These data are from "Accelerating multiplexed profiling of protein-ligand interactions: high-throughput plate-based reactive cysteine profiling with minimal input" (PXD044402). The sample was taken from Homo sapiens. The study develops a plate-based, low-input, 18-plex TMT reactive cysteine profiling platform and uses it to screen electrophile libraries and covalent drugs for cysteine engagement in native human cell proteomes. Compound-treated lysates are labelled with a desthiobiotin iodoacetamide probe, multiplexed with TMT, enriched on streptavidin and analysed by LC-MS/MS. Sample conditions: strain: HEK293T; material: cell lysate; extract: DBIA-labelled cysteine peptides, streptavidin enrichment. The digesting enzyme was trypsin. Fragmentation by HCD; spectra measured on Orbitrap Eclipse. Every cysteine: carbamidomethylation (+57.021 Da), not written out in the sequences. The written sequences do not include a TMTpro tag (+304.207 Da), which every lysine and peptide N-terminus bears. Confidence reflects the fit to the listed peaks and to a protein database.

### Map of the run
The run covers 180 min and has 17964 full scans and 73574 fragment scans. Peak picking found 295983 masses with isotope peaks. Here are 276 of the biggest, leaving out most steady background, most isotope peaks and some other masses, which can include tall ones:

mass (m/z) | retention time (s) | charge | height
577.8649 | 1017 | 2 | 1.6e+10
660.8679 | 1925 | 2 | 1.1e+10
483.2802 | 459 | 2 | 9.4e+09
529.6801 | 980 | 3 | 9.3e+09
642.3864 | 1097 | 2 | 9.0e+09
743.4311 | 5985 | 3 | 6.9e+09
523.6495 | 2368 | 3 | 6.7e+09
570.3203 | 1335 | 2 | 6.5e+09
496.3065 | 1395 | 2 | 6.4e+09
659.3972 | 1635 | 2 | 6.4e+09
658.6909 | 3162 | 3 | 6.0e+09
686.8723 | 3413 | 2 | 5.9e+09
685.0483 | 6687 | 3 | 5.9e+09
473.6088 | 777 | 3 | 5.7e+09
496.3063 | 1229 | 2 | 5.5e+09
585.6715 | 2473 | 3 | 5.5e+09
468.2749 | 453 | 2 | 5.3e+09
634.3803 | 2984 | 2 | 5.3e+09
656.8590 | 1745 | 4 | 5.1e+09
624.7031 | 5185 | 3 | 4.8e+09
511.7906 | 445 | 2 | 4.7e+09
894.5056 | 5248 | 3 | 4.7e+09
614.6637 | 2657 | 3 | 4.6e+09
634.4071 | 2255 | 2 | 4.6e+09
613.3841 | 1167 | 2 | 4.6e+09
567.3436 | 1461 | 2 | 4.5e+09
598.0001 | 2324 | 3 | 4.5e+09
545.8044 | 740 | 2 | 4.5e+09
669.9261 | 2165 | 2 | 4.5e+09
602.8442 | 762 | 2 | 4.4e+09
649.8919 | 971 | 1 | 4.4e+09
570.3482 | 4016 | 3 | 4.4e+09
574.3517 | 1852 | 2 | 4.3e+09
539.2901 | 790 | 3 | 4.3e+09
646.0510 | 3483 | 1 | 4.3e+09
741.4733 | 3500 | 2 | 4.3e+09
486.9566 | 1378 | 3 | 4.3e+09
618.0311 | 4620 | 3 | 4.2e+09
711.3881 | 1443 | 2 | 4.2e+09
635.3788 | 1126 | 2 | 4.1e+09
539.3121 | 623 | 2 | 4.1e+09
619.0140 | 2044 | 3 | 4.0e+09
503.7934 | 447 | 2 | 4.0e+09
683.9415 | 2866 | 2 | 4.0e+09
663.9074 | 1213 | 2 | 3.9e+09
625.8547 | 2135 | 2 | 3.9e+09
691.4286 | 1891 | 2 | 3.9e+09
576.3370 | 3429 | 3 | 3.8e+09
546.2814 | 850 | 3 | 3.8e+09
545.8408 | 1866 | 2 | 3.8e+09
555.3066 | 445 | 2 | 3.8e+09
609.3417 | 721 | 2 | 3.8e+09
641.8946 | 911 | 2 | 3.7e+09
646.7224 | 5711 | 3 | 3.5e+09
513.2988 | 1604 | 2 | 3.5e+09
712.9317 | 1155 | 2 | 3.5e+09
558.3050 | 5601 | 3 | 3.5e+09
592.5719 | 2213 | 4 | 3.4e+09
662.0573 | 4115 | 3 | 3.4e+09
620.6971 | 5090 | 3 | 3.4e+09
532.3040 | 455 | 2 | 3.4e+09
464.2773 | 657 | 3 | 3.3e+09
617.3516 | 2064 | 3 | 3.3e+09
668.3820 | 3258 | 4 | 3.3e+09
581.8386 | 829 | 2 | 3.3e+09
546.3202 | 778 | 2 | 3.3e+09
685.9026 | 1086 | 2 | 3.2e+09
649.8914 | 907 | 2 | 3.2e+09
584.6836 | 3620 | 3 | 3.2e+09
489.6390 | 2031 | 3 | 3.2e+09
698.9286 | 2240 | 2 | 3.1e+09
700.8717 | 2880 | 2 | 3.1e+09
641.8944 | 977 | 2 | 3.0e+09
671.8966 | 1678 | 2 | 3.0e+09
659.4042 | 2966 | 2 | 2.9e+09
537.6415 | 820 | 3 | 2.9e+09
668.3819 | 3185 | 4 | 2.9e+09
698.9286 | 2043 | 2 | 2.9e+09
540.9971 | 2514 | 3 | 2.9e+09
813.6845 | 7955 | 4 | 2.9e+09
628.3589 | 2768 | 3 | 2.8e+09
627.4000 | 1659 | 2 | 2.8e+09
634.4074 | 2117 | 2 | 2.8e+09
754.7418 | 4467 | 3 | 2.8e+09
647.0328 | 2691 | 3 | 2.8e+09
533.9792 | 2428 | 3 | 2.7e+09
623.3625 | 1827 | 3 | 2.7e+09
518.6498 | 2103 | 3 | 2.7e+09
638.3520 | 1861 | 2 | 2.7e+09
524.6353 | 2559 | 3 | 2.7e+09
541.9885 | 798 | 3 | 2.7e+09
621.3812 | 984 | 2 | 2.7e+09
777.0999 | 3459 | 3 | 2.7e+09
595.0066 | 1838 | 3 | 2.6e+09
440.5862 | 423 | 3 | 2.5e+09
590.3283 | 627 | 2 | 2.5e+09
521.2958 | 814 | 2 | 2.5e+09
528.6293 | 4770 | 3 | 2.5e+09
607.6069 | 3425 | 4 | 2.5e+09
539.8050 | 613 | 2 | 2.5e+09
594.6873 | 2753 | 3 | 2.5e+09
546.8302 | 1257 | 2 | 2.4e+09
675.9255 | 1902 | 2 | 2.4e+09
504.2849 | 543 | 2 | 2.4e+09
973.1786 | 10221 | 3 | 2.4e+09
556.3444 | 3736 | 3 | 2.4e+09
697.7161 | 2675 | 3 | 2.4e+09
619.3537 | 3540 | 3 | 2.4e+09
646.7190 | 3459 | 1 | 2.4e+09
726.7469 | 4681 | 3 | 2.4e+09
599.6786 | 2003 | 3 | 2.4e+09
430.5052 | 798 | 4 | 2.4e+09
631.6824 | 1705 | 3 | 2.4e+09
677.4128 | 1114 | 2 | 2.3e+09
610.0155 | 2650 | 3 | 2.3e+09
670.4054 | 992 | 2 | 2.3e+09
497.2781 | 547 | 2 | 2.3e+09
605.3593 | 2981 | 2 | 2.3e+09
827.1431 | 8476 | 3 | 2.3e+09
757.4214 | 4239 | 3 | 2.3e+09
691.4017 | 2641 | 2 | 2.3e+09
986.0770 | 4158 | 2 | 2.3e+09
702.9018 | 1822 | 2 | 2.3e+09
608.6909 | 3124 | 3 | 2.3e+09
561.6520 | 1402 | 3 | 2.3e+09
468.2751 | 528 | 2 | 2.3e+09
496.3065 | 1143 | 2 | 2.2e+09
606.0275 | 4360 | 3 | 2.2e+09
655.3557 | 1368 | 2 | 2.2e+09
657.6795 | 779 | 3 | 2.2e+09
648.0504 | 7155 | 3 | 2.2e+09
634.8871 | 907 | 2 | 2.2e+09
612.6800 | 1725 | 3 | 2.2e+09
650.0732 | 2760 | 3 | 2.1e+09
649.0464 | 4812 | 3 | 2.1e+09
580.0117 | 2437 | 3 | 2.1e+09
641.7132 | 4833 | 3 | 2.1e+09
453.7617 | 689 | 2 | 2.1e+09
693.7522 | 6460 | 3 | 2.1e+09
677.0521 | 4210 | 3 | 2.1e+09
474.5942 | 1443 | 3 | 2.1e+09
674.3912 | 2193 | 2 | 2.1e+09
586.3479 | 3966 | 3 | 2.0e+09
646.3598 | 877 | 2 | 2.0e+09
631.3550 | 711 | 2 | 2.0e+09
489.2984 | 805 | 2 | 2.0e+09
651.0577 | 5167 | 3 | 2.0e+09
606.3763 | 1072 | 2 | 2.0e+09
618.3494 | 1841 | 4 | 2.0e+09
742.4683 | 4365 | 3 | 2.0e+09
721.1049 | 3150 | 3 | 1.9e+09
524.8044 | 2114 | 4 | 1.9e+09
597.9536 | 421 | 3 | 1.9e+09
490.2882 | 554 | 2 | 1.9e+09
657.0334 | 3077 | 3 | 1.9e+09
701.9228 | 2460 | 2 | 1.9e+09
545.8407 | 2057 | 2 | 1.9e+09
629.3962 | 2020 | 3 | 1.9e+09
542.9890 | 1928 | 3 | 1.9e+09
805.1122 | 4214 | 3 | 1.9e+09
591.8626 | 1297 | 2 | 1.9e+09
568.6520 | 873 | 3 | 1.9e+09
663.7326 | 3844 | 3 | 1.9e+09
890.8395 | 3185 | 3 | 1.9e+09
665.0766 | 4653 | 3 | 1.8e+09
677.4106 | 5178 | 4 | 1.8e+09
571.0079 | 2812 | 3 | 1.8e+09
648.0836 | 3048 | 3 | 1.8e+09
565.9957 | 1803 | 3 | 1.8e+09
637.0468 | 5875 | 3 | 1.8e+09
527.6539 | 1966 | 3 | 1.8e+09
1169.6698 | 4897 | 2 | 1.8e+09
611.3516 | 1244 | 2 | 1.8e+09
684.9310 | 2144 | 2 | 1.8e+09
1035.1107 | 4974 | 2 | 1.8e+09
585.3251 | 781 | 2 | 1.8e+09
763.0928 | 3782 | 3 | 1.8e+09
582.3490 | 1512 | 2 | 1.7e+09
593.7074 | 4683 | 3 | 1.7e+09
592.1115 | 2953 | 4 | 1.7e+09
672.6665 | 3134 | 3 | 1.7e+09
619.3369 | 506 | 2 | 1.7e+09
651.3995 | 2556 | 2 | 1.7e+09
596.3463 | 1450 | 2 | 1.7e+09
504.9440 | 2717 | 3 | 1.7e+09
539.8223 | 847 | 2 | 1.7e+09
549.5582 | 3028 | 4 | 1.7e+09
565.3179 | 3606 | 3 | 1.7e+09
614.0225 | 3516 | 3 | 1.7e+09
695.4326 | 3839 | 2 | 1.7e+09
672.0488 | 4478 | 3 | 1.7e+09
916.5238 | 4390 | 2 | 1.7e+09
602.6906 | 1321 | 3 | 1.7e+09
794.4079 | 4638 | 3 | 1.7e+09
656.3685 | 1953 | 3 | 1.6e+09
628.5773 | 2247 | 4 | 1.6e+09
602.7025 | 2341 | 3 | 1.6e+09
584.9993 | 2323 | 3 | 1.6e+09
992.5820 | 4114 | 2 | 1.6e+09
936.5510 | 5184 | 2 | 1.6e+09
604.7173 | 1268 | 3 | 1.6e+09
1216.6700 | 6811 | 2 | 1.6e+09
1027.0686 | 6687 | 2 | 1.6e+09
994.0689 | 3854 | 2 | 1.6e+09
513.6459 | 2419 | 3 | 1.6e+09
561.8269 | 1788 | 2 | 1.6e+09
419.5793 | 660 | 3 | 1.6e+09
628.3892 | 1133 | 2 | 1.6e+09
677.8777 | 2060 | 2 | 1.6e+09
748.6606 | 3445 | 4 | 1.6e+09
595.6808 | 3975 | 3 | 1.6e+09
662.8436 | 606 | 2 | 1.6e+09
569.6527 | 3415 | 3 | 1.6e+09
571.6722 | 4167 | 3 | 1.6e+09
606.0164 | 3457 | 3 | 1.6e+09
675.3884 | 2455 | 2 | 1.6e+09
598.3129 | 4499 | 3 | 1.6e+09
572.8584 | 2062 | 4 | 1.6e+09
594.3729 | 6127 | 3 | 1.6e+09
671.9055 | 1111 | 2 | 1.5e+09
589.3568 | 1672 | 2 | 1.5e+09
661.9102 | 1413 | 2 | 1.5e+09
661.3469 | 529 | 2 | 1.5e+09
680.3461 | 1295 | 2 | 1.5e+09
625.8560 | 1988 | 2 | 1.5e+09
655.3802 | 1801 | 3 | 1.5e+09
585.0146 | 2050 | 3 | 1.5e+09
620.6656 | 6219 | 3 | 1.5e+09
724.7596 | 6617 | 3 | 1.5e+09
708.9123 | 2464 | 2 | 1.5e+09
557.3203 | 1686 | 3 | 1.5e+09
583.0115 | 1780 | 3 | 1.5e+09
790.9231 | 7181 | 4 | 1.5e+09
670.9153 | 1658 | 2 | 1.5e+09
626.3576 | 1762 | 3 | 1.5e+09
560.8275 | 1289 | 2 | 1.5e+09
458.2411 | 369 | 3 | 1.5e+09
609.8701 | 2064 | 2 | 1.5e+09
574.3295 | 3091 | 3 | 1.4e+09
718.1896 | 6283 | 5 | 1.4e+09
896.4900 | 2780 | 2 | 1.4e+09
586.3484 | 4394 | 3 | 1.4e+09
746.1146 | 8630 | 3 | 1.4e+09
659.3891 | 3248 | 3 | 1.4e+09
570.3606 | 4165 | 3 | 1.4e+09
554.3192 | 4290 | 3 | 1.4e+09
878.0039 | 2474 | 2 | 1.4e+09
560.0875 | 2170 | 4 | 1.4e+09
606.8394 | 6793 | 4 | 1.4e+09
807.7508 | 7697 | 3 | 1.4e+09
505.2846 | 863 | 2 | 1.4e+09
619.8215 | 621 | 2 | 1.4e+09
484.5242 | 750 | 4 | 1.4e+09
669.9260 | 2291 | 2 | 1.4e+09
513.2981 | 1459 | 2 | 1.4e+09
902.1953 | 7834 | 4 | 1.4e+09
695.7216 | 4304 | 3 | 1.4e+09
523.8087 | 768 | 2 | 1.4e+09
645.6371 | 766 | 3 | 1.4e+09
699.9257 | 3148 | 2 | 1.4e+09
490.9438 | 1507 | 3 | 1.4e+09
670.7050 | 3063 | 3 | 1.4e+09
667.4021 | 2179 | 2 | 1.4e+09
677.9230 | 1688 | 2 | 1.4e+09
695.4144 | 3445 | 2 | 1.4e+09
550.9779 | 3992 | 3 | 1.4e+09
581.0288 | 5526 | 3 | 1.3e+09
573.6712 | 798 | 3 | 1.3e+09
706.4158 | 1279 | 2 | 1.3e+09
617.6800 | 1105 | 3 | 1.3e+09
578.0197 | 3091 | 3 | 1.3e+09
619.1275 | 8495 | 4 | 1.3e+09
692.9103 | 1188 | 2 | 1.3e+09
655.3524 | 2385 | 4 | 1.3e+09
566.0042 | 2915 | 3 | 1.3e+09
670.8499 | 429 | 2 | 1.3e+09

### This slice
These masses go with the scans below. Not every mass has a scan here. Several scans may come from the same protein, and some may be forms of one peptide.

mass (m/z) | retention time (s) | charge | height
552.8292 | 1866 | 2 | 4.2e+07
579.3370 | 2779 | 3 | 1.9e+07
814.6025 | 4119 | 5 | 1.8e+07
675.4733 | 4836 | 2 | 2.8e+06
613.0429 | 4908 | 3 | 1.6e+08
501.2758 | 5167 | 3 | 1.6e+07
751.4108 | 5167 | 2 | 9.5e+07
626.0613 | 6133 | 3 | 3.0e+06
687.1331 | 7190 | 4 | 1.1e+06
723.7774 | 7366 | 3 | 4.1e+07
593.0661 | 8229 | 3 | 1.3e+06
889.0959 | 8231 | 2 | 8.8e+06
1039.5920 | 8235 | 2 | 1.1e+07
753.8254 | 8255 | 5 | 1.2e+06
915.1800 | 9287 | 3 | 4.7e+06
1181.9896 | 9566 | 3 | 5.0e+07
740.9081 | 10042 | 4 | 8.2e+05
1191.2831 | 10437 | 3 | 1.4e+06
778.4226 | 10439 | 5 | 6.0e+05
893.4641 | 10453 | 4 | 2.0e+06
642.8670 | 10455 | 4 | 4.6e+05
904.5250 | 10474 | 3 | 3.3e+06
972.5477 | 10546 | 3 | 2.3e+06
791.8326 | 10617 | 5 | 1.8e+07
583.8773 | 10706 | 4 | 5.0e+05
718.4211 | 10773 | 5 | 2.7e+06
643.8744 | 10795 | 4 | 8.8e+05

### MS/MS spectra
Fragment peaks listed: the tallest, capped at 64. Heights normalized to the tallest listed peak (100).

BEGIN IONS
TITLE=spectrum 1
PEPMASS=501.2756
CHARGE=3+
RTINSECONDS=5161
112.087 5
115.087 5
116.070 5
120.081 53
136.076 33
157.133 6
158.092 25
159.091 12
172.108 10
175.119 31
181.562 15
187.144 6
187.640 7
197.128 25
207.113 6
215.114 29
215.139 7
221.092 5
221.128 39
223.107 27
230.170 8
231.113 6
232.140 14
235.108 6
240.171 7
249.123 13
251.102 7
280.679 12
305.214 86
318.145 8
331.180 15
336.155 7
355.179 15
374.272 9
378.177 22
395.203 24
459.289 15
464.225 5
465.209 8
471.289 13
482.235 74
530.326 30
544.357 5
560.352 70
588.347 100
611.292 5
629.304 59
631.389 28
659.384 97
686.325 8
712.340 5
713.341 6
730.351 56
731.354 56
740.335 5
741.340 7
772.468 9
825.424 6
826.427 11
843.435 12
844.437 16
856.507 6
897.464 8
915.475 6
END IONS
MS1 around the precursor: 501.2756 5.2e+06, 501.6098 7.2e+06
Annotation: 112.09: R-NH3 immonium, 120.08: F immonium, 136.08: Y immonium, 158.09: y1-NH3, 159.09: W immonium, 175.12: y1, 187.14: internal LT-CO, 197.13: internal LT-H2O, 207.11: internal FS-CO, 215.11: y2-NH3, 215.14: internal LT, 221.09: internal YG, 221.13: internal TF-CO, 223.11: internal SY-CO, 231.11: internal TF-H2O, 232.14: y2, 235.11: internal FS, 249.12: internal TF, 251.10: internal SY, 305.21: tag ion, 318.15: internal TFS-H2O, 336.16: internal TFS, 374.27: a1, 378.18: y3-NH3, 395.20: y3, 464.23: y4-H2O, 465.21: y4-NH3, 482.24: y4, 560.35: a2, 588.35: b2, 611.29: y5-H2O, 629.30: y5, 631.39: a3, 659.38: b3, 712.34: y6-H2O, 730.35: y6, 772.47: b4, 825.42: y7-H2O, 843.44: y7
Peptide call: PWALTFSYGR - almost certain
From: Fructose-bisphosphate aldolase A (ALDOA, P04075) (or a close relative)

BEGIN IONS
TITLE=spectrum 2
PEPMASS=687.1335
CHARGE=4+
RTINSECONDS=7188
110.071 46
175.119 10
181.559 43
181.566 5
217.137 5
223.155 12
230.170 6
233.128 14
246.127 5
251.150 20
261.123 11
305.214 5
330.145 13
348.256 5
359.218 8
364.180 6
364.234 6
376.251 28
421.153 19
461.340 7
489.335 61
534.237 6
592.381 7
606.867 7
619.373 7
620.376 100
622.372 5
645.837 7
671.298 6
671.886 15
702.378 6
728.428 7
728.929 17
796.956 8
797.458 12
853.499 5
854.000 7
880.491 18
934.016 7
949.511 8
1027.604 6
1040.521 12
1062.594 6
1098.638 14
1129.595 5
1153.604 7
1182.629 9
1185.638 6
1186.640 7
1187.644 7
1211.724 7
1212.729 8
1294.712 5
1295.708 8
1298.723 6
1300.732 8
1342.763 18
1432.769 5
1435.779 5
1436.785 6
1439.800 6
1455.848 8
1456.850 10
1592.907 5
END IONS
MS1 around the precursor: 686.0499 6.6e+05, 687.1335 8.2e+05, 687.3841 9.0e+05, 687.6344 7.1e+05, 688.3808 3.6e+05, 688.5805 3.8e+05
Annotation: 110.07: H immonium, 175.12: y1, 223.16: internal LH-CO, 233.13: internal PY-CO, 251.15: internal LH, 261.12: internal PY, 305.21: tag ion, 348.26: a1, 364.23: internal LHL, 376.25: b1, 421.15: internal PYC, 461.34: a2, 489.34: b2, 534.24: internal PYCL, 592.38: a3, 620.38: b3, 645.84: b8 2+, 671.30: internal PYCLH, 671.89: y8 2+, 702.38: b9 2+, 728.43: y9 2+, 796.96: y10 2+, 797.46: y10 2+ isotope, 853.50: y11 2+, 854.00: y11 2+ isotope, 880.49: b5, 1027.60: y5, 1040.52: b6, 1098.64: y6, 1153.60: b7, 1185.64: y16 2+, 1211.72: y7, 1212.73: y7 isotope, 1342.76: y8, 1455.85: y9, 1456.85: y9 isotope, 1592.91: y10
Peptide call: AIMPYCLHLMLACFKLR - almost certain
From: Integrator complex subunit 10 (INTS10, Q9NVR2)

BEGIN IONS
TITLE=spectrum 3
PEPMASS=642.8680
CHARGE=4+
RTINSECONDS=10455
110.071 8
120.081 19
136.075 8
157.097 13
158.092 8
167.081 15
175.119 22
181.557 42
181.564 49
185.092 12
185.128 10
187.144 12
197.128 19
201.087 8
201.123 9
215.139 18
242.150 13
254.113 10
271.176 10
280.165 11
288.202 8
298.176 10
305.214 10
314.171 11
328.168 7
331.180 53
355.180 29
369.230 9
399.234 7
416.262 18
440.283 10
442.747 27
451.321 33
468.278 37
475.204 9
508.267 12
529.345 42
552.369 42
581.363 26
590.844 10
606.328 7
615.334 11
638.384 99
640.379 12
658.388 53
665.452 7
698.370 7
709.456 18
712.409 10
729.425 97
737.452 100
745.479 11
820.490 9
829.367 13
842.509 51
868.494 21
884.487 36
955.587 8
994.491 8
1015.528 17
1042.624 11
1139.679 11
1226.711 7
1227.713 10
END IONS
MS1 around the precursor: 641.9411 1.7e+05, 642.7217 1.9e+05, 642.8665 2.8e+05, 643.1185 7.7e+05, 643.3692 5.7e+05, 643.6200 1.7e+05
Annotation: 136.08: Y immonium, 157.10: internal GV, 158.09: y1-NH3, 167.08: internal SP-H2O, 175.12: y1, 185.09: internal SP, 185.13: internal LA, 187.14: internal LT-CO, 197.13: internal LT-H2O, 201.09: internal AE, 201.12: internal LS, 215.14: internal LT, 242.15: internal LQ, 271.18: y2-NH3, 280.17: internal LSP-H2O, 288.20: y2, 298.18: internal LSP, 305.21: tag ion, 314.17: internal LAE, 399.23: y3-NH3, 416.26: y3, 440.28: a1, 468.28: b1, 529.35: y4, 581.36: b2, 638.38: b3, 640.38: y5-H2O, 658.39: y5, 709.46: a4, 729.43: y6, 737.45: b4, 820.49: b5-CH4SO, 842.51: y7, 884.49: b5, 955.59: y8, 1015.53: b6, 1042.62: y9, 1139.68: y10, 1226.71: y11, 1227.71: y11 isotope
Peptide call: YIGVM(+15.99)MLTLSPSILAELQLR - highly likely
From: Serine protease HTRA2, mitochondrial (HTRA2, O43464)

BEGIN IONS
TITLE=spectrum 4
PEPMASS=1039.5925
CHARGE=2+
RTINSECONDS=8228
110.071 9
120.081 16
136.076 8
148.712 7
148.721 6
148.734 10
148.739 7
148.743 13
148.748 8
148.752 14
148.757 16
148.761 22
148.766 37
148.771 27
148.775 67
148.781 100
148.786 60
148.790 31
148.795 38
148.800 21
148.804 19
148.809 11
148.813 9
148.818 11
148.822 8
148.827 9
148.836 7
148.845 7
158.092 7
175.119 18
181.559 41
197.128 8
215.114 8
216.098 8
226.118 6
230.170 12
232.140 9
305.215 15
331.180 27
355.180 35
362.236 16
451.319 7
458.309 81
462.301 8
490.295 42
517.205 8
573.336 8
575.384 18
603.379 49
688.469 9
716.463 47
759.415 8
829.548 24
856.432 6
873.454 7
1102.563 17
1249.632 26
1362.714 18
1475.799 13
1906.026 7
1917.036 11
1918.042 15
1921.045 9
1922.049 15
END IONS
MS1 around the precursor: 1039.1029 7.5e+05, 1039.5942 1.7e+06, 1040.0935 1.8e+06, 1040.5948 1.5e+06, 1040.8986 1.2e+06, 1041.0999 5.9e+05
Annotation: 120.08: F immonium, 158.09: y1-NH3, 175.12: y1, 215.11: y2-NH3, 232.14: y2, 305.22: tag ion, 362.24: b1, 458.31: y4, 462.30: a2, 490.30: b2, 517.21: internal TNWD, 573.34: y5, 575.38: a3, 603.38: b3, 688.47: a4, 716.46: b4, 759.42: y6, 829.55: b5, 856.43: y7-NH3, 873.45: y7, 1102.56: y10, 1249.63: y11, 1362.71: y12, 1475.80: y13
Peptide call: GQLLIFGATNWDLIGR - almost certain
From: Protein RCC2 (RCC2, Q9P258)

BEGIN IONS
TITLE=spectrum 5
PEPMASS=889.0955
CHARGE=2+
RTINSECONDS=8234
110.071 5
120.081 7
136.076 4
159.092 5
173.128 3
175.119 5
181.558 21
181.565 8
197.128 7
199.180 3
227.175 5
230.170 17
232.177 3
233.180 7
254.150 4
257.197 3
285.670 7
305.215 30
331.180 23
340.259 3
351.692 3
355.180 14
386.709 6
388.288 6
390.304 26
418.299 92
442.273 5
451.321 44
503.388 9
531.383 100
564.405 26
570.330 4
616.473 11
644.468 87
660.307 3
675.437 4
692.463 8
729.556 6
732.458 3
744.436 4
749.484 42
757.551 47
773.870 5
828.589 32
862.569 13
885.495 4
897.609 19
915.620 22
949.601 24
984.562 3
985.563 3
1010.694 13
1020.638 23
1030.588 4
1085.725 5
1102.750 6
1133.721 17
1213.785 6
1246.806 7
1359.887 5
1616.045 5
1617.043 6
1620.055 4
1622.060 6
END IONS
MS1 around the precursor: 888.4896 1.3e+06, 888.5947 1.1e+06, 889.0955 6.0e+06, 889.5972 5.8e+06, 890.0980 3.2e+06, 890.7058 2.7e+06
Annotation: 199.18: internal LI-CO, 227.18: internal LI, 305.22: tag ion, 340.26: internal LII, 390.30: a1, 418.30: b1, 451.32: y1, 503.39: a2, 531.38: b2, 564.41: y2, 616.47: a3, 644.47: b3, 675.44: y3-NH3, 692.46: y3, 729.56: a4, 732.46: y4-NH3, 749.48: y4, 757.55: b4, 828.59: b5, 862.57: y5, 897.61: b6-H2O, 915.62: b6, 949.60: y6, 1010.69: b7-H2O, 1020.64: y7, 1085.73: b8, 1133.72: y8, 1213.79: b9, 1246.81: y9, 1359.89: y10
Peptide call: LLIIASIGQLK - almost certain
From: Tubulin-specific chaperone E (TBCE, Q15813)

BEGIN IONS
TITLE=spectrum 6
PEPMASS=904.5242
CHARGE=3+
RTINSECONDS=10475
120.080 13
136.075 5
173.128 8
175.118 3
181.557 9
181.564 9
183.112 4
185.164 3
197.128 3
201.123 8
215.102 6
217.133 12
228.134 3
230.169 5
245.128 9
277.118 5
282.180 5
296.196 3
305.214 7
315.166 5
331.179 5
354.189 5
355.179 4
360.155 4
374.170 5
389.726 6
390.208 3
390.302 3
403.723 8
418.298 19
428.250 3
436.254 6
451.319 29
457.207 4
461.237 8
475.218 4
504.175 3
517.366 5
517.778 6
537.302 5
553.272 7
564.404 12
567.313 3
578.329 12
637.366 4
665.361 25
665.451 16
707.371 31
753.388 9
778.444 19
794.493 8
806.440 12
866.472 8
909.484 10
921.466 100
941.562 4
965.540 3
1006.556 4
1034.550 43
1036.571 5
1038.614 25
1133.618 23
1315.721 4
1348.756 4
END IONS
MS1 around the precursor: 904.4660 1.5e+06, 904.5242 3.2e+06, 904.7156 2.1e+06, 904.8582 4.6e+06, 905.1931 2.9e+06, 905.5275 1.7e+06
Annotation: 120.08: F immonium, 173.13: internal IS-CO, 183.11: internal IS-H2O, 201.12: internal IS, 215.10: internal VD, 217.13: internal PF-CO, 228.13: internal LN, 245.13: internal PF, 277.12: internal FE, 305.21: tag ion, 315.17: internal SLN, 374.17: internal PFE, 390.30: a1, 418.30: b1, 428.25: internal ISLN, 451.32: y1, 475.22: internal PFET, 504.18: internal CEVD, 564.40: y2, 578.33: b2, 665.45: y3, 707.37: b3, 778.44: a4, 794.49: y4, 806.44: b4, 921.47: b5, 941.56: y5, 1006.56: a6, 1034.55: b6, 1038.61: y6, 1133.62: b7, 1315.72: b9-H2O
Peptide call: ICEVDLVISLNIPFETLK - almost certain
From: Adenylate kinase 4, mitochondrial (AK4, P27144)

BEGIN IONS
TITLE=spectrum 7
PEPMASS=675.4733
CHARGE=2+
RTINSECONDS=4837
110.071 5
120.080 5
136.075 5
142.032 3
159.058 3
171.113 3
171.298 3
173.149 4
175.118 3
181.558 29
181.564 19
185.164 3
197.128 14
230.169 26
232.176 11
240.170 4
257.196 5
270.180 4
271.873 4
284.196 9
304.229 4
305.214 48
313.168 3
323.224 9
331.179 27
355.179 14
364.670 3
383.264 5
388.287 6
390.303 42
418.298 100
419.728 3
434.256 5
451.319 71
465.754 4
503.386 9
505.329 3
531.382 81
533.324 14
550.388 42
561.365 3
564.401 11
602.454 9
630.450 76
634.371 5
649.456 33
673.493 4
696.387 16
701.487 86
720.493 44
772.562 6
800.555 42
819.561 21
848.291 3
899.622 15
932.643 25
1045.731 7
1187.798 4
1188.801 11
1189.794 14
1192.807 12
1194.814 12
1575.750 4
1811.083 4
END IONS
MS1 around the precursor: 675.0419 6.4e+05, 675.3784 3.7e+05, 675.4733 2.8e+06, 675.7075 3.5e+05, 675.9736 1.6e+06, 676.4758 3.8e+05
Annotation: 171.11: internal VA, 270.18: internal VAV, 284.20: internal LVA, 305.21: tag ion, 383.26: internal LVAV, 390.30: a1, 418.30: b1, 451.32: y1, 503.39: a2, 531.38: b2, 550.39: y2, 602.45: a3, 630.45: b3, 649.46: y3, 673.49: a4, 701.49: b4, 720.49: y4, 772.56: a5, 800.56: b5, 819.56: y5, 899.62: b6, 932.64: y6
Peptide call: ILVAVVK - highly likely
From: 26S proteasome non-ATPase regulatory subunit 12 (PSMD12, O00232)

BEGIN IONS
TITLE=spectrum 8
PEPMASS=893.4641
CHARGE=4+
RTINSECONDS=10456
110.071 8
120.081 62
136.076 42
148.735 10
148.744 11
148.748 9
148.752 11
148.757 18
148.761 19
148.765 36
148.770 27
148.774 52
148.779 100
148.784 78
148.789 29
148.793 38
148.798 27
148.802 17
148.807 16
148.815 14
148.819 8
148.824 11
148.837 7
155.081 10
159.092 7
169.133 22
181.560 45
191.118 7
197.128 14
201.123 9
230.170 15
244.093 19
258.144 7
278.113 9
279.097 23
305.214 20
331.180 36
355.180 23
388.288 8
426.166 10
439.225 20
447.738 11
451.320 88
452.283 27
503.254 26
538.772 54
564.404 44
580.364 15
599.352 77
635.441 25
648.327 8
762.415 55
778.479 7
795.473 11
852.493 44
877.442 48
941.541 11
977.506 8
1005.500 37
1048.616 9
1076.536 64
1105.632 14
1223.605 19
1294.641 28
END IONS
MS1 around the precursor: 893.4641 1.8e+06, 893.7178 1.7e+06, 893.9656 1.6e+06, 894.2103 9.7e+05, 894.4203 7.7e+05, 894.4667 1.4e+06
Annotation: 120.08: F immonium, 136.08: Y immonium, 155.08: internal GP, 169.13: internal PV-CO, 197.13: internal PV, 244.09: internal DQ, 258.14: internal SGL, 278.11: internal YGG, 279.10: internal YD, 305.21: tag ion, 426.17: internal FYD, 451.32: y1, 452.28: b1, 564.40: y2, 599.35: b2, 635.44: y3, 762.42: b3, 795.47: y4, 852.49: y5, 877.44: b4, 977.51: a5, 1005.50: b5, 1048.62: y7, 1076.54: b6, 1105.63: y8, 1223.61: b7, 1294.64: b8
Peptide call: FFYDQAFAIYGGVSGLYDFGPVGCALK - almost certain
From: Glycine--tRNA ligase (GARS1, P41250)

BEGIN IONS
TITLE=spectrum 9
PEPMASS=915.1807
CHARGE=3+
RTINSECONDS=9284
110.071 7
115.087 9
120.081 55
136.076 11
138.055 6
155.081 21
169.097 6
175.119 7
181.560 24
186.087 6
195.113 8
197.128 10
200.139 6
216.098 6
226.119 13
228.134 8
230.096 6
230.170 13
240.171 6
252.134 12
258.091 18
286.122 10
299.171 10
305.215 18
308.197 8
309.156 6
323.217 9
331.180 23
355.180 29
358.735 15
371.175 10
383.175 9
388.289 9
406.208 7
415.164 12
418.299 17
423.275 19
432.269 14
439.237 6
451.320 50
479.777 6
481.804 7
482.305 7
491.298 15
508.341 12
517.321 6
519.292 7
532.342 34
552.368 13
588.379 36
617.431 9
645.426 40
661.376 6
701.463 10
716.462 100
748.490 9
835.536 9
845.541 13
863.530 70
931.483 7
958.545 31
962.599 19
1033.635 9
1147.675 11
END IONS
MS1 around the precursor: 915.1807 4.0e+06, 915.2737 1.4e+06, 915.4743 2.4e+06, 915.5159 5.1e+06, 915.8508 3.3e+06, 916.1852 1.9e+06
Annotation: 110.07: H immonium, 120.08: F immonium, 136.08: Y immonium, 186.09: internal AN, 200.14: internal NL-CO, 216.10: internal NT, 228.13: internal NL, 230.10: internal PC-CO, 258.09: internal PC, 299.17: internal NLA, 305.22: tag ion, 371.18: internal PCL, 418.30: b1, 451.32: y1, 479.78: y5 2+, 532.34: b2, 588.38: y2, 617.43: a3, 645.43: b3, 701.46: y3, 716.46: b4, 835.54: a5, 863.53: b5, 958.55: y5, 962.60: b6, 1033.64: b7, 1147.68: b8
Peptide call: LNLAFVANLFNTYPCLHK - almost certain
From: Plastin-1 (PLS1, Q14651)

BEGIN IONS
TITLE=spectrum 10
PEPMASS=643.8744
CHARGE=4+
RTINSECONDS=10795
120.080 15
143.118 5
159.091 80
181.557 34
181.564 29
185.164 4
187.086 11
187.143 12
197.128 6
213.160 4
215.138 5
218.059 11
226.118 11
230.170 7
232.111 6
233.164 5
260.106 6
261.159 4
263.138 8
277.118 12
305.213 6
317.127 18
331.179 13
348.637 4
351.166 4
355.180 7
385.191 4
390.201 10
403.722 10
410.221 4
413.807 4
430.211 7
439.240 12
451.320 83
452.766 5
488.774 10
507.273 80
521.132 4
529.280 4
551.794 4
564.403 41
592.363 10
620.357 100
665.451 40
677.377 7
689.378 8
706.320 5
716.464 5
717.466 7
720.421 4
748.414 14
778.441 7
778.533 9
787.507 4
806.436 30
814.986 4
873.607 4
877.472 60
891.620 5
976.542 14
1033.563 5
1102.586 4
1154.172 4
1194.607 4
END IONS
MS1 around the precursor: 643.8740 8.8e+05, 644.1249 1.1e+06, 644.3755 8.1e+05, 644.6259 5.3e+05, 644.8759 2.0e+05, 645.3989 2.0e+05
Annotation: 120.08: F immonium, 159.09: W immonium, 185.16: internal VI-CO, 187.14: internal LT-CO, 197.13: internal LT-H2O, 213.16: internal VI, 215.14: internal LT, 218.06: internal GC, 232.11: internal CV-CO, 233.16: internal IF-CO, 260.11: internal CV, 261.16: internal IF, 277.12: internal FE, 305.21: tag ion, 317.13: internal VGC, 390.20: internal IFE, 430.21: internal GCVI, 451.32: y1, 507.27: b2, 564.40: y2, 592.36: a3, 620.36: b3, 665.45: y3, 778.44: a4, 778.53: y4, 806.44: b4, 873.61: y5-H2O, 877.47: b5, 891.62: y5, 976.54: b6, 1033.56: b7
Peptide call: SDIWAVGCVIFELLTLK - almost certain
From: Serine/threonine-protein kinase Nek9 (NEK9, Q8TD19)

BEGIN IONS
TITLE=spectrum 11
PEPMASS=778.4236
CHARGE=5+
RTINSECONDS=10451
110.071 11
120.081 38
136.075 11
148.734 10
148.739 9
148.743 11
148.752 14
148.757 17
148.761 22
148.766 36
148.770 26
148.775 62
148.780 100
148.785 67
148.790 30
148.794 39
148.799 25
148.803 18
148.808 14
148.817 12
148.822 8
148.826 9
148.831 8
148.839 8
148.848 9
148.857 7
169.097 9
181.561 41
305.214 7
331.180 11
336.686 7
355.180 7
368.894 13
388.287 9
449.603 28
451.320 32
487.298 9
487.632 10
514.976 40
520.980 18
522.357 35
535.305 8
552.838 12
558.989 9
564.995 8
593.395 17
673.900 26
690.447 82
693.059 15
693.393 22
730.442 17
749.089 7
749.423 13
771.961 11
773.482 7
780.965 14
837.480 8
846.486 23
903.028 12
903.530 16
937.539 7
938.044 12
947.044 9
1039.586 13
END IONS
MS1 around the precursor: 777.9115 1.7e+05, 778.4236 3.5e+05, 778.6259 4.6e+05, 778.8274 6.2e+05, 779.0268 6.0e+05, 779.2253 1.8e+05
Annotation: 110.07: H immonium, 120.08: F immonium, 136.08: Y immonium, 305.21: tag ion, 336.69: b3 2+, 368.89: b4 3+, 449.60: b6 3+, 451.32: y1, 487.30: b7 3+, 487.63: b7 3+ isotope, 520.98: b8 3+, 522.36: y2, 535.31: b2, 552.84: b4 2+, 593.40: y3, 673.90: b6 2+, 690.45: y4, 693.06: b13 3+, 693.39: b13 3+ isotope, 730.44: b7 2+, 771.96: b8-H2O 2+, 773.48: y5-CH4SO, 780.97: b8 2+, 837.48: y5, 846.49: b9 2+, 903.03: b10 2+, 903.53: b10 2+ isotope, 937.54: b11-H2O 2+, 938.04: b11-H2O 2+ isotope
Peptide call: TEHKLEITMLSQGVSMLYSFFM(+15.99)PAAK - highly likely
From: Ubiquitin-like modifier-activating enzyme 1 (UBA1, P22314)

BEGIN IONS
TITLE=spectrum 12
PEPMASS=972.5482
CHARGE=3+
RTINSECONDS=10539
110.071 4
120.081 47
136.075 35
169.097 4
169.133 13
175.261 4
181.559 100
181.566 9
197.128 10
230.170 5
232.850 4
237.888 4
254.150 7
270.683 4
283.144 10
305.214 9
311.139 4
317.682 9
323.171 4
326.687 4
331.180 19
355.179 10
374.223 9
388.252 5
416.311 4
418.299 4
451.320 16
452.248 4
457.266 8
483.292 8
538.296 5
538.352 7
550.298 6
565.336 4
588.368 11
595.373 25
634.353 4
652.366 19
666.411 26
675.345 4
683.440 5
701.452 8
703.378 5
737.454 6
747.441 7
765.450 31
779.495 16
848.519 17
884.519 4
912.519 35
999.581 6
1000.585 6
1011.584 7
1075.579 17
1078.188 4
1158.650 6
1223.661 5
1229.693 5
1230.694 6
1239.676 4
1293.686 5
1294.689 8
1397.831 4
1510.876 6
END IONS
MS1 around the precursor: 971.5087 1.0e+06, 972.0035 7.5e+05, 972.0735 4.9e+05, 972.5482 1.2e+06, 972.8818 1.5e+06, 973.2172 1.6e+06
Annotation: 120.08: F immonium, 136.08: Y immonium, 169.13: internal PV-CO, 197.13: internal PV, 254.15: internal PVG, 283.14: internal FY-CO, 305.21: tag ion, 311.14: internal FY, 451.32: y1, 452.25: b1, 538.35: y2, 565.34: b2, 588.37: b3-CH4SO, 595.37: y3, 634.35: b3-H2O, 652.37: b3, 666.41: y4, 701.45: b4-CH4SO, 737.45: a4, 747.44: b4-H2O, 765.45: b4, 779.50: y5, 848.52: b5-CH4SO, 884.52: a5, 912.52: b5, 999.58: y7, 1000.59: y7 isotope, 1011.58: b6-CH4SO, 1075.58: b6, 1158.65: b7-CH4SO, 1229.69: b8-CH4SO, 1230.69: b8-CH4SO isotope, 1293.69: b8, 1294.69: b8 isotope
Peptide call: M(+15.99)LSIFYFAIPVGSGLGYIAGSK - almost certain
From: Protein spinster homolog 1 (SPNS1, Q9H2V7)

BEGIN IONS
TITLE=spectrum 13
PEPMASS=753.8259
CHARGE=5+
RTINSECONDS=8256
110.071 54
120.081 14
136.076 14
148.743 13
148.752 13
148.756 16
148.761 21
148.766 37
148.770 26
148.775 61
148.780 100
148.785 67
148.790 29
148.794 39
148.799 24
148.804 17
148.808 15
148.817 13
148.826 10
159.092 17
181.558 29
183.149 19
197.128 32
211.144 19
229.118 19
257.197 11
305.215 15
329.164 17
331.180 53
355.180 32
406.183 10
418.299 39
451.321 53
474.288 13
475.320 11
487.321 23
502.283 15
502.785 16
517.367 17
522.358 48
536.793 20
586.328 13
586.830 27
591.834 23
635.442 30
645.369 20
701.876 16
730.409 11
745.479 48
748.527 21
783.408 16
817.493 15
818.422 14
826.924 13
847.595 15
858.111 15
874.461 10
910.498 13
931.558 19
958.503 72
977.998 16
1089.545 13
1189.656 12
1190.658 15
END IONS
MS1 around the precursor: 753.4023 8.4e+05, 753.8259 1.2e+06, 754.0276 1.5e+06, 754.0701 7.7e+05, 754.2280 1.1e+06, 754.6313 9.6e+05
Annotation: 110.07: H immonium, 136.08: Y immonium, 159.09: W immonium, 305.22: tag ion, 406.18: internal HGPN, 418.30: b1, 451.32: y1, 517.37: b2, 522.36: y2, 591.83: b7 2+, 635.44: y3, 701.88: b9 2+, 745.48: b4, 748.53: y4, 783.41: b10 2+, 826.92: b11 2+, 847.60: y5, 874.46: b12-H2O 2+, 931.56: b5
Peptide call: LVIDWHNYGYSIMGLVHGPNHPLVLLAK - highly likely
From: Chitobiosyldiphosphodolichol beta-mannosyltransferase (ALG1, Q9BT22)

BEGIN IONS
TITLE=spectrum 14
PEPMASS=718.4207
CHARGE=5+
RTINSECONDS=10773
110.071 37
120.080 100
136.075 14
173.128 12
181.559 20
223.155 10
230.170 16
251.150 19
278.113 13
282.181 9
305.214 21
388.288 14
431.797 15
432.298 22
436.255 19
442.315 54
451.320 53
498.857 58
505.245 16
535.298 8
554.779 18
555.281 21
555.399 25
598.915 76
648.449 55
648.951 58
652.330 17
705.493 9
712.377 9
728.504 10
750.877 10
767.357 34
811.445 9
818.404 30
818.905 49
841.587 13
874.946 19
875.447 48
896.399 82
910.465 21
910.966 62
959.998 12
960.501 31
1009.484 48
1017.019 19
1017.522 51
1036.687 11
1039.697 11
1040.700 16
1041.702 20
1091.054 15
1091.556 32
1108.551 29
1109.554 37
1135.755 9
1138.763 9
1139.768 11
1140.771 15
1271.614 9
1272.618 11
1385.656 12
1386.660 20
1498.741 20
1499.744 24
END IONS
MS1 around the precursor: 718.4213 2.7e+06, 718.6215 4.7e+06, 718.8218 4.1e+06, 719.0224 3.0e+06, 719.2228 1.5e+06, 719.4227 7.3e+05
Annotation: 110.07: H immonium, 120.08: F immonium, 136.08: Y immonium, 223.16: internal IH-CO, 251.15: internal IH, 278.11: internal YN, 305.21: tag ion, 436.26: b1, 442.32: y2 2+, 451.32: y1, 498.86: y3 2+, 555.40: y4 2+, 598.92: y5 2+, 648.45: y6 2+, 648.95: y6 2+ isotope, 652.33: b3, 767.36: b4, 818.40: b11 2+, 818.91: b11 2+ isotope, 874.95: b12 2+, 896.40: b5, 910.47: b13 2+, 960.00: b14 2+, 1009.48: b6, 1017.02: b15 2+, 1108.55: b7, 1109.55: b7 isotope, 1271.61: b8, 1272.62: b8 isotope, 1385.66: b9, 1498.74: b10, 1499.74: b10 isotope
Peptide call: MTDDELVYNIHLAVNFLVSLLKK - almost certain
From: Large ribosomal subunit protein uL1 (RPL10A, P62906)

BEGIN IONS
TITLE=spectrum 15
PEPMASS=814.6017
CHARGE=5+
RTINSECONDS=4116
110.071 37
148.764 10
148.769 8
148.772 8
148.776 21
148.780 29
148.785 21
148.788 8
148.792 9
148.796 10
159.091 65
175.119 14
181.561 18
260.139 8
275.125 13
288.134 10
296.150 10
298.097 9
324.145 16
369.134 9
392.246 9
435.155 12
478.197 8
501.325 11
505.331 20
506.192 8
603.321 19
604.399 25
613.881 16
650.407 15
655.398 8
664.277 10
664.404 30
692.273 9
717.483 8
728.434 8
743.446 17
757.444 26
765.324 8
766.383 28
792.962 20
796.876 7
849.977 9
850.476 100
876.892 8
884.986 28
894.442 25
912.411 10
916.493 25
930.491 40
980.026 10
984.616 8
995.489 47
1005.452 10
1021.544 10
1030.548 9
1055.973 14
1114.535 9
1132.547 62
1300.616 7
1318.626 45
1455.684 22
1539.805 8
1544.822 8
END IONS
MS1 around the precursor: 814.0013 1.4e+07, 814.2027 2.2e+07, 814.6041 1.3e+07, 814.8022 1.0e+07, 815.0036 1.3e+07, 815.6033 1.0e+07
Annotation: 110.07: H immonium, 159.09: W immonium, 175.12: y1, 260.14: internal TW-CO, 275.13: internal HH, 288.13: internal TW, 296.15: internal HW-CO, 298.10: internal CH, 324.15: internal HW, 369.13: internal ACH, 392.25: b1, 435.16: internal CHH, 501.33: b6 2+, 505.33: b2, 506.19: internal ACHH, 603.32: y5, 604.40: b3, 613.88: b8 2+, 655.40: b9-H2O 2+, 664.40: b9 2+, 717.48: b4, 757.44: b10 2+, 766.38: y6, 792.96: b11 2+, 796.88: y12 2+, 850.48: b12 2+, 876.89: y13 2+, 894.44: y7, 912.41: y14 2+, 930.49: b13 2+, 980.03: b14 2+, 984.62: b6-NH3, 995.49: y8, 1005.45: y15 2+, 1021.54: b15-H2O 2+, 1030.55: b15 2+, 1055.97: y16 2+, 1114.54: y9-H2O, 1132.55: y9, 1300.62: y10-H2O, 1318.63: y10, 1455.68: y11
Peptide call: SLVLQRPQTWADCVTWACHHWHTQYSNNIR - almost certain
From: Ubiquitin-like modifier-activating enzyme 1 (UBA1, P22314)

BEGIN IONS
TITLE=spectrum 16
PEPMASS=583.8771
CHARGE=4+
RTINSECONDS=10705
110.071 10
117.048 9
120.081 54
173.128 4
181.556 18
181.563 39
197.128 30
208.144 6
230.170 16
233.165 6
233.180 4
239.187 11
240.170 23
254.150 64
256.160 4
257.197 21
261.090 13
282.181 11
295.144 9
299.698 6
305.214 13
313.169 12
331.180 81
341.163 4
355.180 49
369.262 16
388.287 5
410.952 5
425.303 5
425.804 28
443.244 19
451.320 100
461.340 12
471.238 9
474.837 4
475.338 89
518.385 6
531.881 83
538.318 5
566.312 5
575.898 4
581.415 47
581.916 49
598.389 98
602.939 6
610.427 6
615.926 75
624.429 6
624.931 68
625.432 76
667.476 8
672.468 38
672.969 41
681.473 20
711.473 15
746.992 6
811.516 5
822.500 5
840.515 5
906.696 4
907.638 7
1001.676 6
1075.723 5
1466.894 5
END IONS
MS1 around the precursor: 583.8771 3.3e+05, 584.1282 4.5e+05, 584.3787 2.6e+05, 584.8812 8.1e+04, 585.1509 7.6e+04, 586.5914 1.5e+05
Annotation: 120.08: F immonium, 261.09: internal ME, 299.70: y2 2+, 305.21: tag ion, 369.26: b1 2+, 425.80: b2 2+, 451.32: y1, 475.34: b3 2+, 531.88: b4 2+, 581.42: b5 2+, 581.92: b5 2+ isotope, 598.39: y2, 615.93: b6-H2O 2+, 624.93: b6 2+, 625.43: b6 2+ isotope, 672.47: b7-H2O 2+, 672.97: b7-H2O 2+ isotope, 681.47: b7 2+, 711.47: y3, 746.99: b8 2+, 811.52: b9 2+, 822.50: y4-H2O, 840.52: y4
Peptide call: KLVIVSLMELFK - almost certain
From: Nucleolar complex protein 3 homolog (NOC3L, Q8WTT2)

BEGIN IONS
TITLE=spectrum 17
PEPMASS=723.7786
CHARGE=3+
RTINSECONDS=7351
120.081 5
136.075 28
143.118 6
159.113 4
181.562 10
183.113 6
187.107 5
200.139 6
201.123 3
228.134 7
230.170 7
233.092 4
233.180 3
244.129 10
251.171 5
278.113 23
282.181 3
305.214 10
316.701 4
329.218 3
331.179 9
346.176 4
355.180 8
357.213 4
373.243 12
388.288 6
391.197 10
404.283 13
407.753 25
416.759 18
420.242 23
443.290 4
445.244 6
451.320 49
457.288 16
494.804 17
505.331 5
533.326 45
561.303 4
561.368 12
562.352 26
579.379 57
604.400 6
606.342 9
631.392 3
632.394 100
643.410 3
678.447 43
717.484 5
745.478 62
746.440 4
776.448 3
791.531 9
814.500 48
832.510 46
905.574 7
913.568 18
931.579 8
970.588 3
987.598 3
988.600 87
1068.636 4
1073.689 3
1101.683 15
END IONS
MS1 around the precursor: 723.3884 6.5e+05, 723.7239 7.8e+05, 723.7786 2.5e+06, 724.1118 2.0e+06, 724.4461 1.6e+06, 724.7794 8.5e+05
Annotation: 136.08: Y immonium, 159.11: internal SV-CO, 183.11: internal IS-H2O, 187.11: internal SV, 200.14: internal NL-CO, 201.12: internal IS, 228.13: internal NL, 244.13: internal SVG, 278.11: internal YN, 305.21: tag ion, 357.21: internal ISVG, 391.20: internal IYN, 420.24: b1, 451.32: y1, 505.33: a2, 533.33: b2, 561.37: y2-H2O, 562.35: y2-NH3, 579.38: y2, 604.40: a3, 632.39: b3, 678.45: y3, 717.48: a4, 745.48: b4, 791.53: y4, 814.50: b5-H2O, 832.51: b5, 905.57: y5, 913.57: b6-H2O, 931.58: b6, 970.59: b7-H2O, 988.60: b7, 1068.64: y6, 1073.69: a8, 1101.68: b8
Peptide call: DIVISVGIYNLVQK - almost certain
From: X-ray repair cross-complementing protein 6 (XRCC6, P12956)

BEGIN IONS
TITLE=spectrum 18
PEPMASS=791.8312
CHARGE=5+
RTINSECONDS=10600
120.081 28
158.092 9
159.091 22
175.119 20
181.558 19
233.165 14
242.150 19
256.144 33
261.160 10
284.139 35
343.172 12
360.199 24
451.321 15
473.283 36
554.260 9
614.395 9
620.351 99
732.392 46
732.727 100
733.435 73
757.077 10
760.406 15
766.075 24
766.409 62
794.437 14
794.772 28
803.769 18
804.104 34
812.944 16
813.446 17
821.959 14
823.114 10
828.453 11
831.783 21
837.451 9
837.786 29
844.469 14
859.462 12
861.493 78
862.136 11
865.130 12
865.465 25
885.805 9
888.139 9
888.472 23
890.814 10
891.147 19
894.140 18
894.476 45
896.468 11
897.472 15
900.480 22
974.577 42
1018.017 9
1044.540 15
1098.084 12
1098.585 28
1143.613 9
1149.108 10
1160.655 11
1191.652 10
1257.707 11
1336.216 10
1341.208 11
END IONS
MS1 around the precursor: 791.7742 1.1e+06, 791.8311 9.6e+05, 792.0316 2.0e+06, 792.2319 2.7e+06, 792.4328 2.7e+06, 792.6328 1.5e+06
Annotation: 120.08: F immonium, 158.09: y1-NH3, 159.09: W immonium, 175.12: y1, 233.17: internal LF-CO, 242.15: internal LQ, 256.14: internal PW-CO, 261.16: internal LF, 284.14: internal PW, 343.17: y3-NH3, 360.20: y3, 473.28: y4, 554.26: internal PPPFD, 614.40: b3-NH3, 620.35: y5, 732.39: b15 3+, 732.73: b15 3+ isotope, 733.44: y6, 766.08: b16 3+, 766.41: b16 3+ isotope, 803.77: b17 3+, 804.10: b17 3+ isotope, 812.94: b10-NH3 2+, 813.45: b10-NH3 2+ isotope, 837.45: b18 3+, 844.47: y7-NH3, 861.49: y7, 974.58: y8, 1098.08: b15 2+, 1098.59: b15 2+ isotope, 1149.11: y20-NH3 2+, 1160.66: y9, 1257.71: y10, 1341.21: b20-NH3 2+
Peptide call: AVRPWQWAWRPPPFDTLTTSPWLQLFINAR - highly likely
From: Phosphoribosylformylglycinamidine synthase (PFAS, O15067)

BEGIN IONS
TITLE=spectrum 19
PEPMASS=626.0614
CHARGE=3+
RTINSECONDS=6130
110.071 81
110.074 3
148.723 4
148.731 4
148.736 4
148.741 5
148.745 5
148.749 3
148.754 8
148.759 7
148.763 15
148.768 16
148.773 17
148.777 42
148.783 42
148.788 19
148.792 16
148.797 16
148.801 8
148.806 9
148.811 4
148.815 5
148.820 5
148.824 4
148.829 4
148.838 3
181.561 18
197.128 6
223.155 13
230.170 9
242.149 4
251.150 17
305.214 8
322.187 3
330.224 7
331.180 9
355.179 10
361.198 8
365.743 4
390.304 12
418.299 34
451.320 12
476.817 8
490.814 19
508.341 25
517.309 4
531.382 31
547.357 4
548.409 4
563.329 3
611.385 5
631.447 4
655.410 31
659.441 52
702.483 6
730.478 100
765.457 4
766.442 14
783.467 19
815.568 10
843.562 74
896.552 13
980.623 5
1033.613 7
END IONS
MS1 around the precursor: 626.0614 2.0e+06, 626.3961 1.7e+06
Annotation: 110.07: H immonium, 223.16: internal LH-CO, 242.15: internal LQ, 251.15: internal LH, 305.21: tag ion, 322.19: internal ALH, 390.30: a1, 418.30: b1, 451.32: y1, 490.81: b6 2+, 508.34: y2, 517.31: y6 2+, 531.38: b2, 547.36: b7 2+, 611.39: b8 2+, 631.45: a3, 655.41: y3, 659.44: b3, 702.48: a4, 730.48: b4, 765.46: y4-H2O, 766.44: y4-NH3, 783.47: y4, 815.57: a5, 843.56: b5, 896.55: y5, 980.62: b6, 1033.61: y6
Peptide call: ILQALHLQFGK - almost certain
From: Bifunctional UDP-N-acetylglucosamine 2-epimerase/N-acetylmannosamine kinase (GNE, Q9Y223)

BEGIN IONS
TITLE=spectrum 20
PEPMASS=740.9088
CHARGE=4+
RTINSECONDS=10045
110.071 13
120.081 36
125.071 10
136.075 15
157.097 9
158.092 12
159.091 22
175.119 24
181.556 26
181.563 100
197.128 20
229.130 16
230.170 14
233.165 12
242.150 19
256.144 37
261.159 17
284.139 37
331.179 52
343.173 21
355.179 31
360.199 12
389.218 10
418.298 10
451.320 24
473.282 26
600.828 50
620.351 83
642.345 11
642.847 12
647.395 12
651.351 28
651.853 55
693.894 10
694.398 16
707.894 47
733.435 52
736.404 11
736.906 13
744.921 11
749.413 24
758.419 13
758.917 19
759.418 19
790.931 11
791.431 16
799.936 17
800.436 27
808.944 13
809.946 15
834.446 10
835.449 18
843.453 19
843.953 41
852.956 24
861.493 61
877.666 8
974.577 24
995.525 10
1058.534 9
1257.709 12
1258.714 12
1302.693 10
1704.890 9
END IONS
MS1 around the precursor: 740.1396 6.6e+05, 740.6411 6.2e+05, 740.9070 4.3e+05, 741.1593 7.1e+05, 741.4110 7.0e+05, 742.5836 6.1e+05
Against scan 18, the neutral mass is about 994.51 Da lighter. Shared peaks include scan 18's y1, y3, y4, y5, y6, y7, y8 and y10. Moved by the same mass, divided by the ion's charge: that scan's b15 2+ to 600.83 (b7 2+ here).
Annotation: 120.08: F immonium, 158.09: y1-NH3, 159.09: W immonium, 175.12: y1, 229.13: y2-NH3, 233.17: internal LF-CO, 242.15: internal LQ, 256.14: internal PW-CO, 261.16: internal LF, 284.14: internal PW, 343.17: y3-NH3, 360.20: y3, 389.22: internal QLF, 473.28: y4, 600.83: b7 2+, 620.35: y5, 642.35: b8-H2O 2+, 642.85: b8-H2O 2+ isotope, 647.40: b2, 651.35: b8 2+, 707.89: b9 2+, 733.44: y6, 736.40: precursor-H2O 4+, 749.41: b10-H2O 2+, 758.42: b10 2+, 758.92: b10 2+ isotope, 759.42: b10 2+ 2nd isotope, 799.94: b11-H2O 2+, 800.44: b11-H2O 2+ isotope, 808.94: b11 2+, 843.45: b12-H2O 2+, 861.49: y7, 974.58: y8, 1257.71: y10, 1258.71: y10 isotope
Peptide call: WRPPPFDTLTTSPWLQLFINAR - almost certain
From: Phosphoribosylformylglycinamidine synthase (PFAS, O15067)

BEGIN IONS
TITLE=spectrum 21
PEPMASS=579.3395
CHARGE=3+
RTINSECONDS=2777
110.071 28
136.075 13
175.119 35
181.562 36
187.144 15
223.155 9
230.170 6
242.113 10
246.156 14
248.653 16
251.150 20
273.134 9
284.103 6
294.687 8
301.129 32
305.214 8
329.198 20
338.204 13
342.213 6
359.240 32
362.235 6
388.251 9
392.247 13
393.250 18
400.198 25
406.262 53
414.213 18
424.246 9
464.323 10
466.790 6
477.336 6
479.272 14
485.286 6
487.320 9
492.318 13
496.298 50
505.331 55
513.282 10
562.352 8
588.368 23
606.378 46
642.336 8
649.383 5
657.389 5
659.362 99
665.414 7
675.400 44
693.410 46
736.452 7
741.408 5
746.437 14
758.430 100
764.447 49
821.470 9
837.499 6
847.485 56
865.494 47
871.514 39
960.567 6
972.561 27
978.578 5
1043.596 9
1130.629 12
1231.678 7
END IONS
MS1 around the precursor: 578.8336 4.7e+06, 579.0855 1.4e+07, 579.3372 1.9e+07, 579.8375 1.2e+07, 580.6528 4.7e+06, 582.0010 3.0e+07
Annotation: 110.07: H immonium, 136.08: Y immonium, 175.12: y1, 223.16: internal HL-CO, 246.16: y2, 248.65: y4 2+, 251.15: internal HL, 273.13: internal YH-CO, 301.13: internal YH, 305.21: tag ion, 342.21: y3-NH3, 359.24: y3, 400.20: internal VYH, 406.26: b1, 414.21: internal YHL, 477.34: a2, 479.27: y4-NH3, 487.32: b2-H2O, 496.30: y4, 505.33: b2, 513.28: internal IVYH, 588.37: b3-H2O, 606.38: b3, 642.34: y5-NH3, 659.36: y5, 665.41: a4, 675.40: b4-H2O, 693.41: b4, 736.45: a5, 741.41: y6-NH3, 746.44: b5-H2O, 758.43: y6, 764.45: b5, 837.50: a6, 847.49: b6-H2O, 865.49: b6, 871.51: y7, 960.57: b7-H2O, 972.56: y8, 978.58: b7, 1043.60: y9, 1130.63: y10, 1231.68: y11
Peptide call: TVTSATIVYHLAR - almost certain
From: Regulator of nonsense transcripts 1 (UPF1, Q92900)

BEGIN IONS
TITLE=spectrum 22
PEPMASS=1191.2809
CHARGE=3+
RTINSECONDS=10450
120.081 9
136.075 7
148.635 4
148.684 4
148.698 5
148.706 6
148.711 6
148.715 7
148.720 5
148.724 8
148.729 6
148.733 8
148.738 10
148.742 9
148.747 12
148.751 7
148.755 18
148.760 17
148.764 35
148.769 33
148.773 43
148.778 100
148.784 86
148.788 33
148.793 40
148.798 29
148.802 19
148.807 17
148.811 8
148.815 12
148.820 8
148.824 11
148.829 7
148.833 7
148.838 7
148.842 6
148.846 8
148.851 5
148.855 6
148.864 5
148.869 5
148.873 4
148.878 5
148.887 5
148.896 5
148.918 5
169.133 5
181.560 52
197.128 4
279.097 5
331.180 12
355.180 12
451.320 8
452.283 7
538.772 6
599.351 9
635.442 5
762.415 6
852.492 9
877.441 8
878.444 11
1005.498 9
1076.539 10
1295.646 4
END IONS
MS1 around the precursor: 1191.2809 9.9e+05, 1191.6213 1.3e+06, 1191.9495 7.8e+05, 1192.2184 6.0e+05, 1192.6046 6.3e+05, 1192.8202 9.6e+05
Annotation: 120.08: F immonium, 136.08: Y immonium, 451.32: y1, 452.28: b1, 599.35: b2, 635.44: y3, 762.42: b3, 852.49: y5, 877.44: b4, 878.44: b4 isotope, 1005.50: b5, 1076.54: b6
Peptide call: FFYDQAFAIYGGVSGLYDFGPVGCALK selected as M+1 - highly likely
From: Glycine--tRNA ligase (GARS1, P41250)

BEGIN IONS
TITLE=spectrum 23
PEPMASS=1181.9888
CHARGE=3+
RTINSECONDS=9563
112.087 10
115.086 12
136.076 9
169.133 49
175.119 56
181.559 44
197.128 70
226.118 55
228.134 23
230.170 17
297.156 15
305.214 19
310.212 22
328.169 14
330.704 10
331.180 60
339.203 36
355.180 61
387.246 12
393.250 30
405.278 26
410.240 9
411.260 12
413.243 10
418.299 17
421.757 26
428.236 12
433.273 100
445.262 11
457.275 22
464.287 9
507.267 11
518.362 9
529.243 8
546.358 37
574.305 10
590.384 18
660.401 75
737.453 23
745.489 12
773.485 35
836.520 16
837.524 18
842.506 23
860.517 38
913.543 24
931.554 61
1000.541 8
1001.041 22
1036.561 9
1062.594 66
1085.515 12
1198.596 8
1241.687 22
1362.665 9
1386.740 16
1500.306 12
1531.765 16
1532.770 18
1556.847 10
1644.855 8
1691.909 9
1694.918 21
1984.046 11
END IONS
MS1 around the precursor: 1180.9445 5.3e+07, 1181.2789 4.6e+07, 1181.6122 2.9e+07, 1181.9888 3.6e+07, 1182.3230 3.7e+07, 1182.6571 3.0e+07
Annotation: 112.09: R-NH3 immonium, 136.08: Y immonium, 175.12: y1, 305.21: tag ion, 330.70: y6 2+, 387.25: y7 2+, 418.30: b1, 421.76: y8-H2O 2+, 660.40: y6, 773.49: y7, 842.51: y8-H2O, 860.52: y8
Peptide call: LLYDM(+15.99)FVNFPDQPVVWREISIITSALR selected as M+1 - about even or QLRAGNGLLM(+15.99)TPCYTANFVAPEVLKR - less likely
The evidence is split between these peptides.
From: Integrator complex subunit 10 (INTS10, Q9NVR2), if the peptide is right

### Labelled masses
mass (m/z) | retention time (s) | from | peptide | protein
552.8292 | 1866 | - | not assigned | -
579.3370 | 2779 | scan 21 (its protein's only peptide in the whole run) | TVTSATIVYHLAR | UPF1 (rests on one peptide)
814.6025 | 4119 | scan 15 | SLVLQRPQTWADCVTWACHHWHTQYSNNIR | UBA1
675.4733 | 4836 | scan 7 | ILVAVVK | PSMD12
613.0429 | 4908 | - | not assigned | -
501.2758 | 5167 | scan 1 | PWALTFSYGR | ALDOA (or a close relative)
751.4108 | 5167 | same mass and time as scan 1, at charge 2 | PWALTFSYGR | ALDOA (or a close relative)
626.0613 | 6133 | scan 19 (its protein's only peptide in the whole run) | ILQALHLQFGK | GNE (rests on one peptide)
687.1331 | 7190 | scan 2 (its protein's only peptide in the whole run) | AIMPYCLHLMLACFKLR | INTS10 (rests on one peptide)
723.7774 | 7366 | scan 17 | DIVISVGIYNLVQK | XRCC6
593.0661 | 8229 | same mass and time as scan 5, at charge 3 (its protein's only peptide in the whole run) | LLIIASIGQLK | TBCE (rests on one peptide)
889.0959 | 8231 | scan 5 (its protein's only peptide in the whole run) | LLIIASIGQLK | TBCE (rests on one peptide)
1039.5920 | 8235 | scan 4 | GQLLIFGATNWDLIGR | RCC2
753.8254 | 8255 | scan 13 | LVIDWHNYGYSIMGLVHGPNHPLVLLAK | ALG1
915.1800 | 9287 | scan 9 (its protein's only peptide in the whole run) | LNLAFVANLFNTYPCLHK | PLS1 (rests on one peptide)
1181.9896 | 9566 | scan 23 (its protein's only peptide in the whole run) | LLYDM(+15.99)FVNFPDQPVVWREISIITSALR selected as M+1 (uncertain) | INTS10, if the peptide is right (rests on one peptide)
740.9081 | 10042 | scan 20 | WRPPPFDTLTTSPWLQLFINAR | PFAS
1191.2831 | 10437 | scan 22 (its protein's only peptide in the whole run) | FFYDQAFAIYGGVSGLYDFGPVGCALK selected as M+1 | GARS1 (rests on one peptide)
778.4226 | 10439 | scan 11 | TEHKLEITMLSQGVSMLYSFFM(+15.99)PAAK | UBA1
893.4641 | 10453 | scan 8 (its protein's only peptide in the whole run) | FFYDQAFAIYGGVSGLYDFGPVGCALK | GARS1 (rests on one peptide)
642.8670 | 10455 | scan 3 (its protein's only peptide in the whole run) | YIGVM(+15.99)MLTLSPSILAELQLR | HTRA2 (rests on one peptide)
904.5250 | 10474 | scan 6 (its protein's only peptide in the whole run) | ICEVDLVISLNIPFETLK | AK4 (rests on one peptide)
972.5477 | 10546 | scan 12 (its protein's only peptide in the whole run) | M(+15.99)LSIFYFAIPVGSGLGYIAGSK | SPNS1 (rests on one peptide)
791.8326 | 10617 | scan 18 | AVRPWQWAWRPPPFDTLTTSPWLQLFINAR | PFAS
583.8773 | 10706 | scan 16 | KLVIVSLMELFK | NOC3L
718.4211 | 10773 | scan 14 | MTDDELVYNIHLAVNFLVSLLKK | RPL10A
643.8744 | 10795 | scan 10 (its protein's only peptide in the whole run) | SDIWAVGCVIFELLTLK | NEK9 (rests on one peptide)

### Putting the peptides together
- Scans 11 and 15: 2 peptides of Ubiquitin-like modifier-activating enzyme 1 (UBA1, P22314). These scans cover residues 694-723 and 981-1006 of its 1058 residues.
- Scans 18 and 20: 2 peptides of Phosphoribosylformylglycinamidine synthase (PFAS, O15067). These scans cover residues 1301-1330 of its 1338 residues.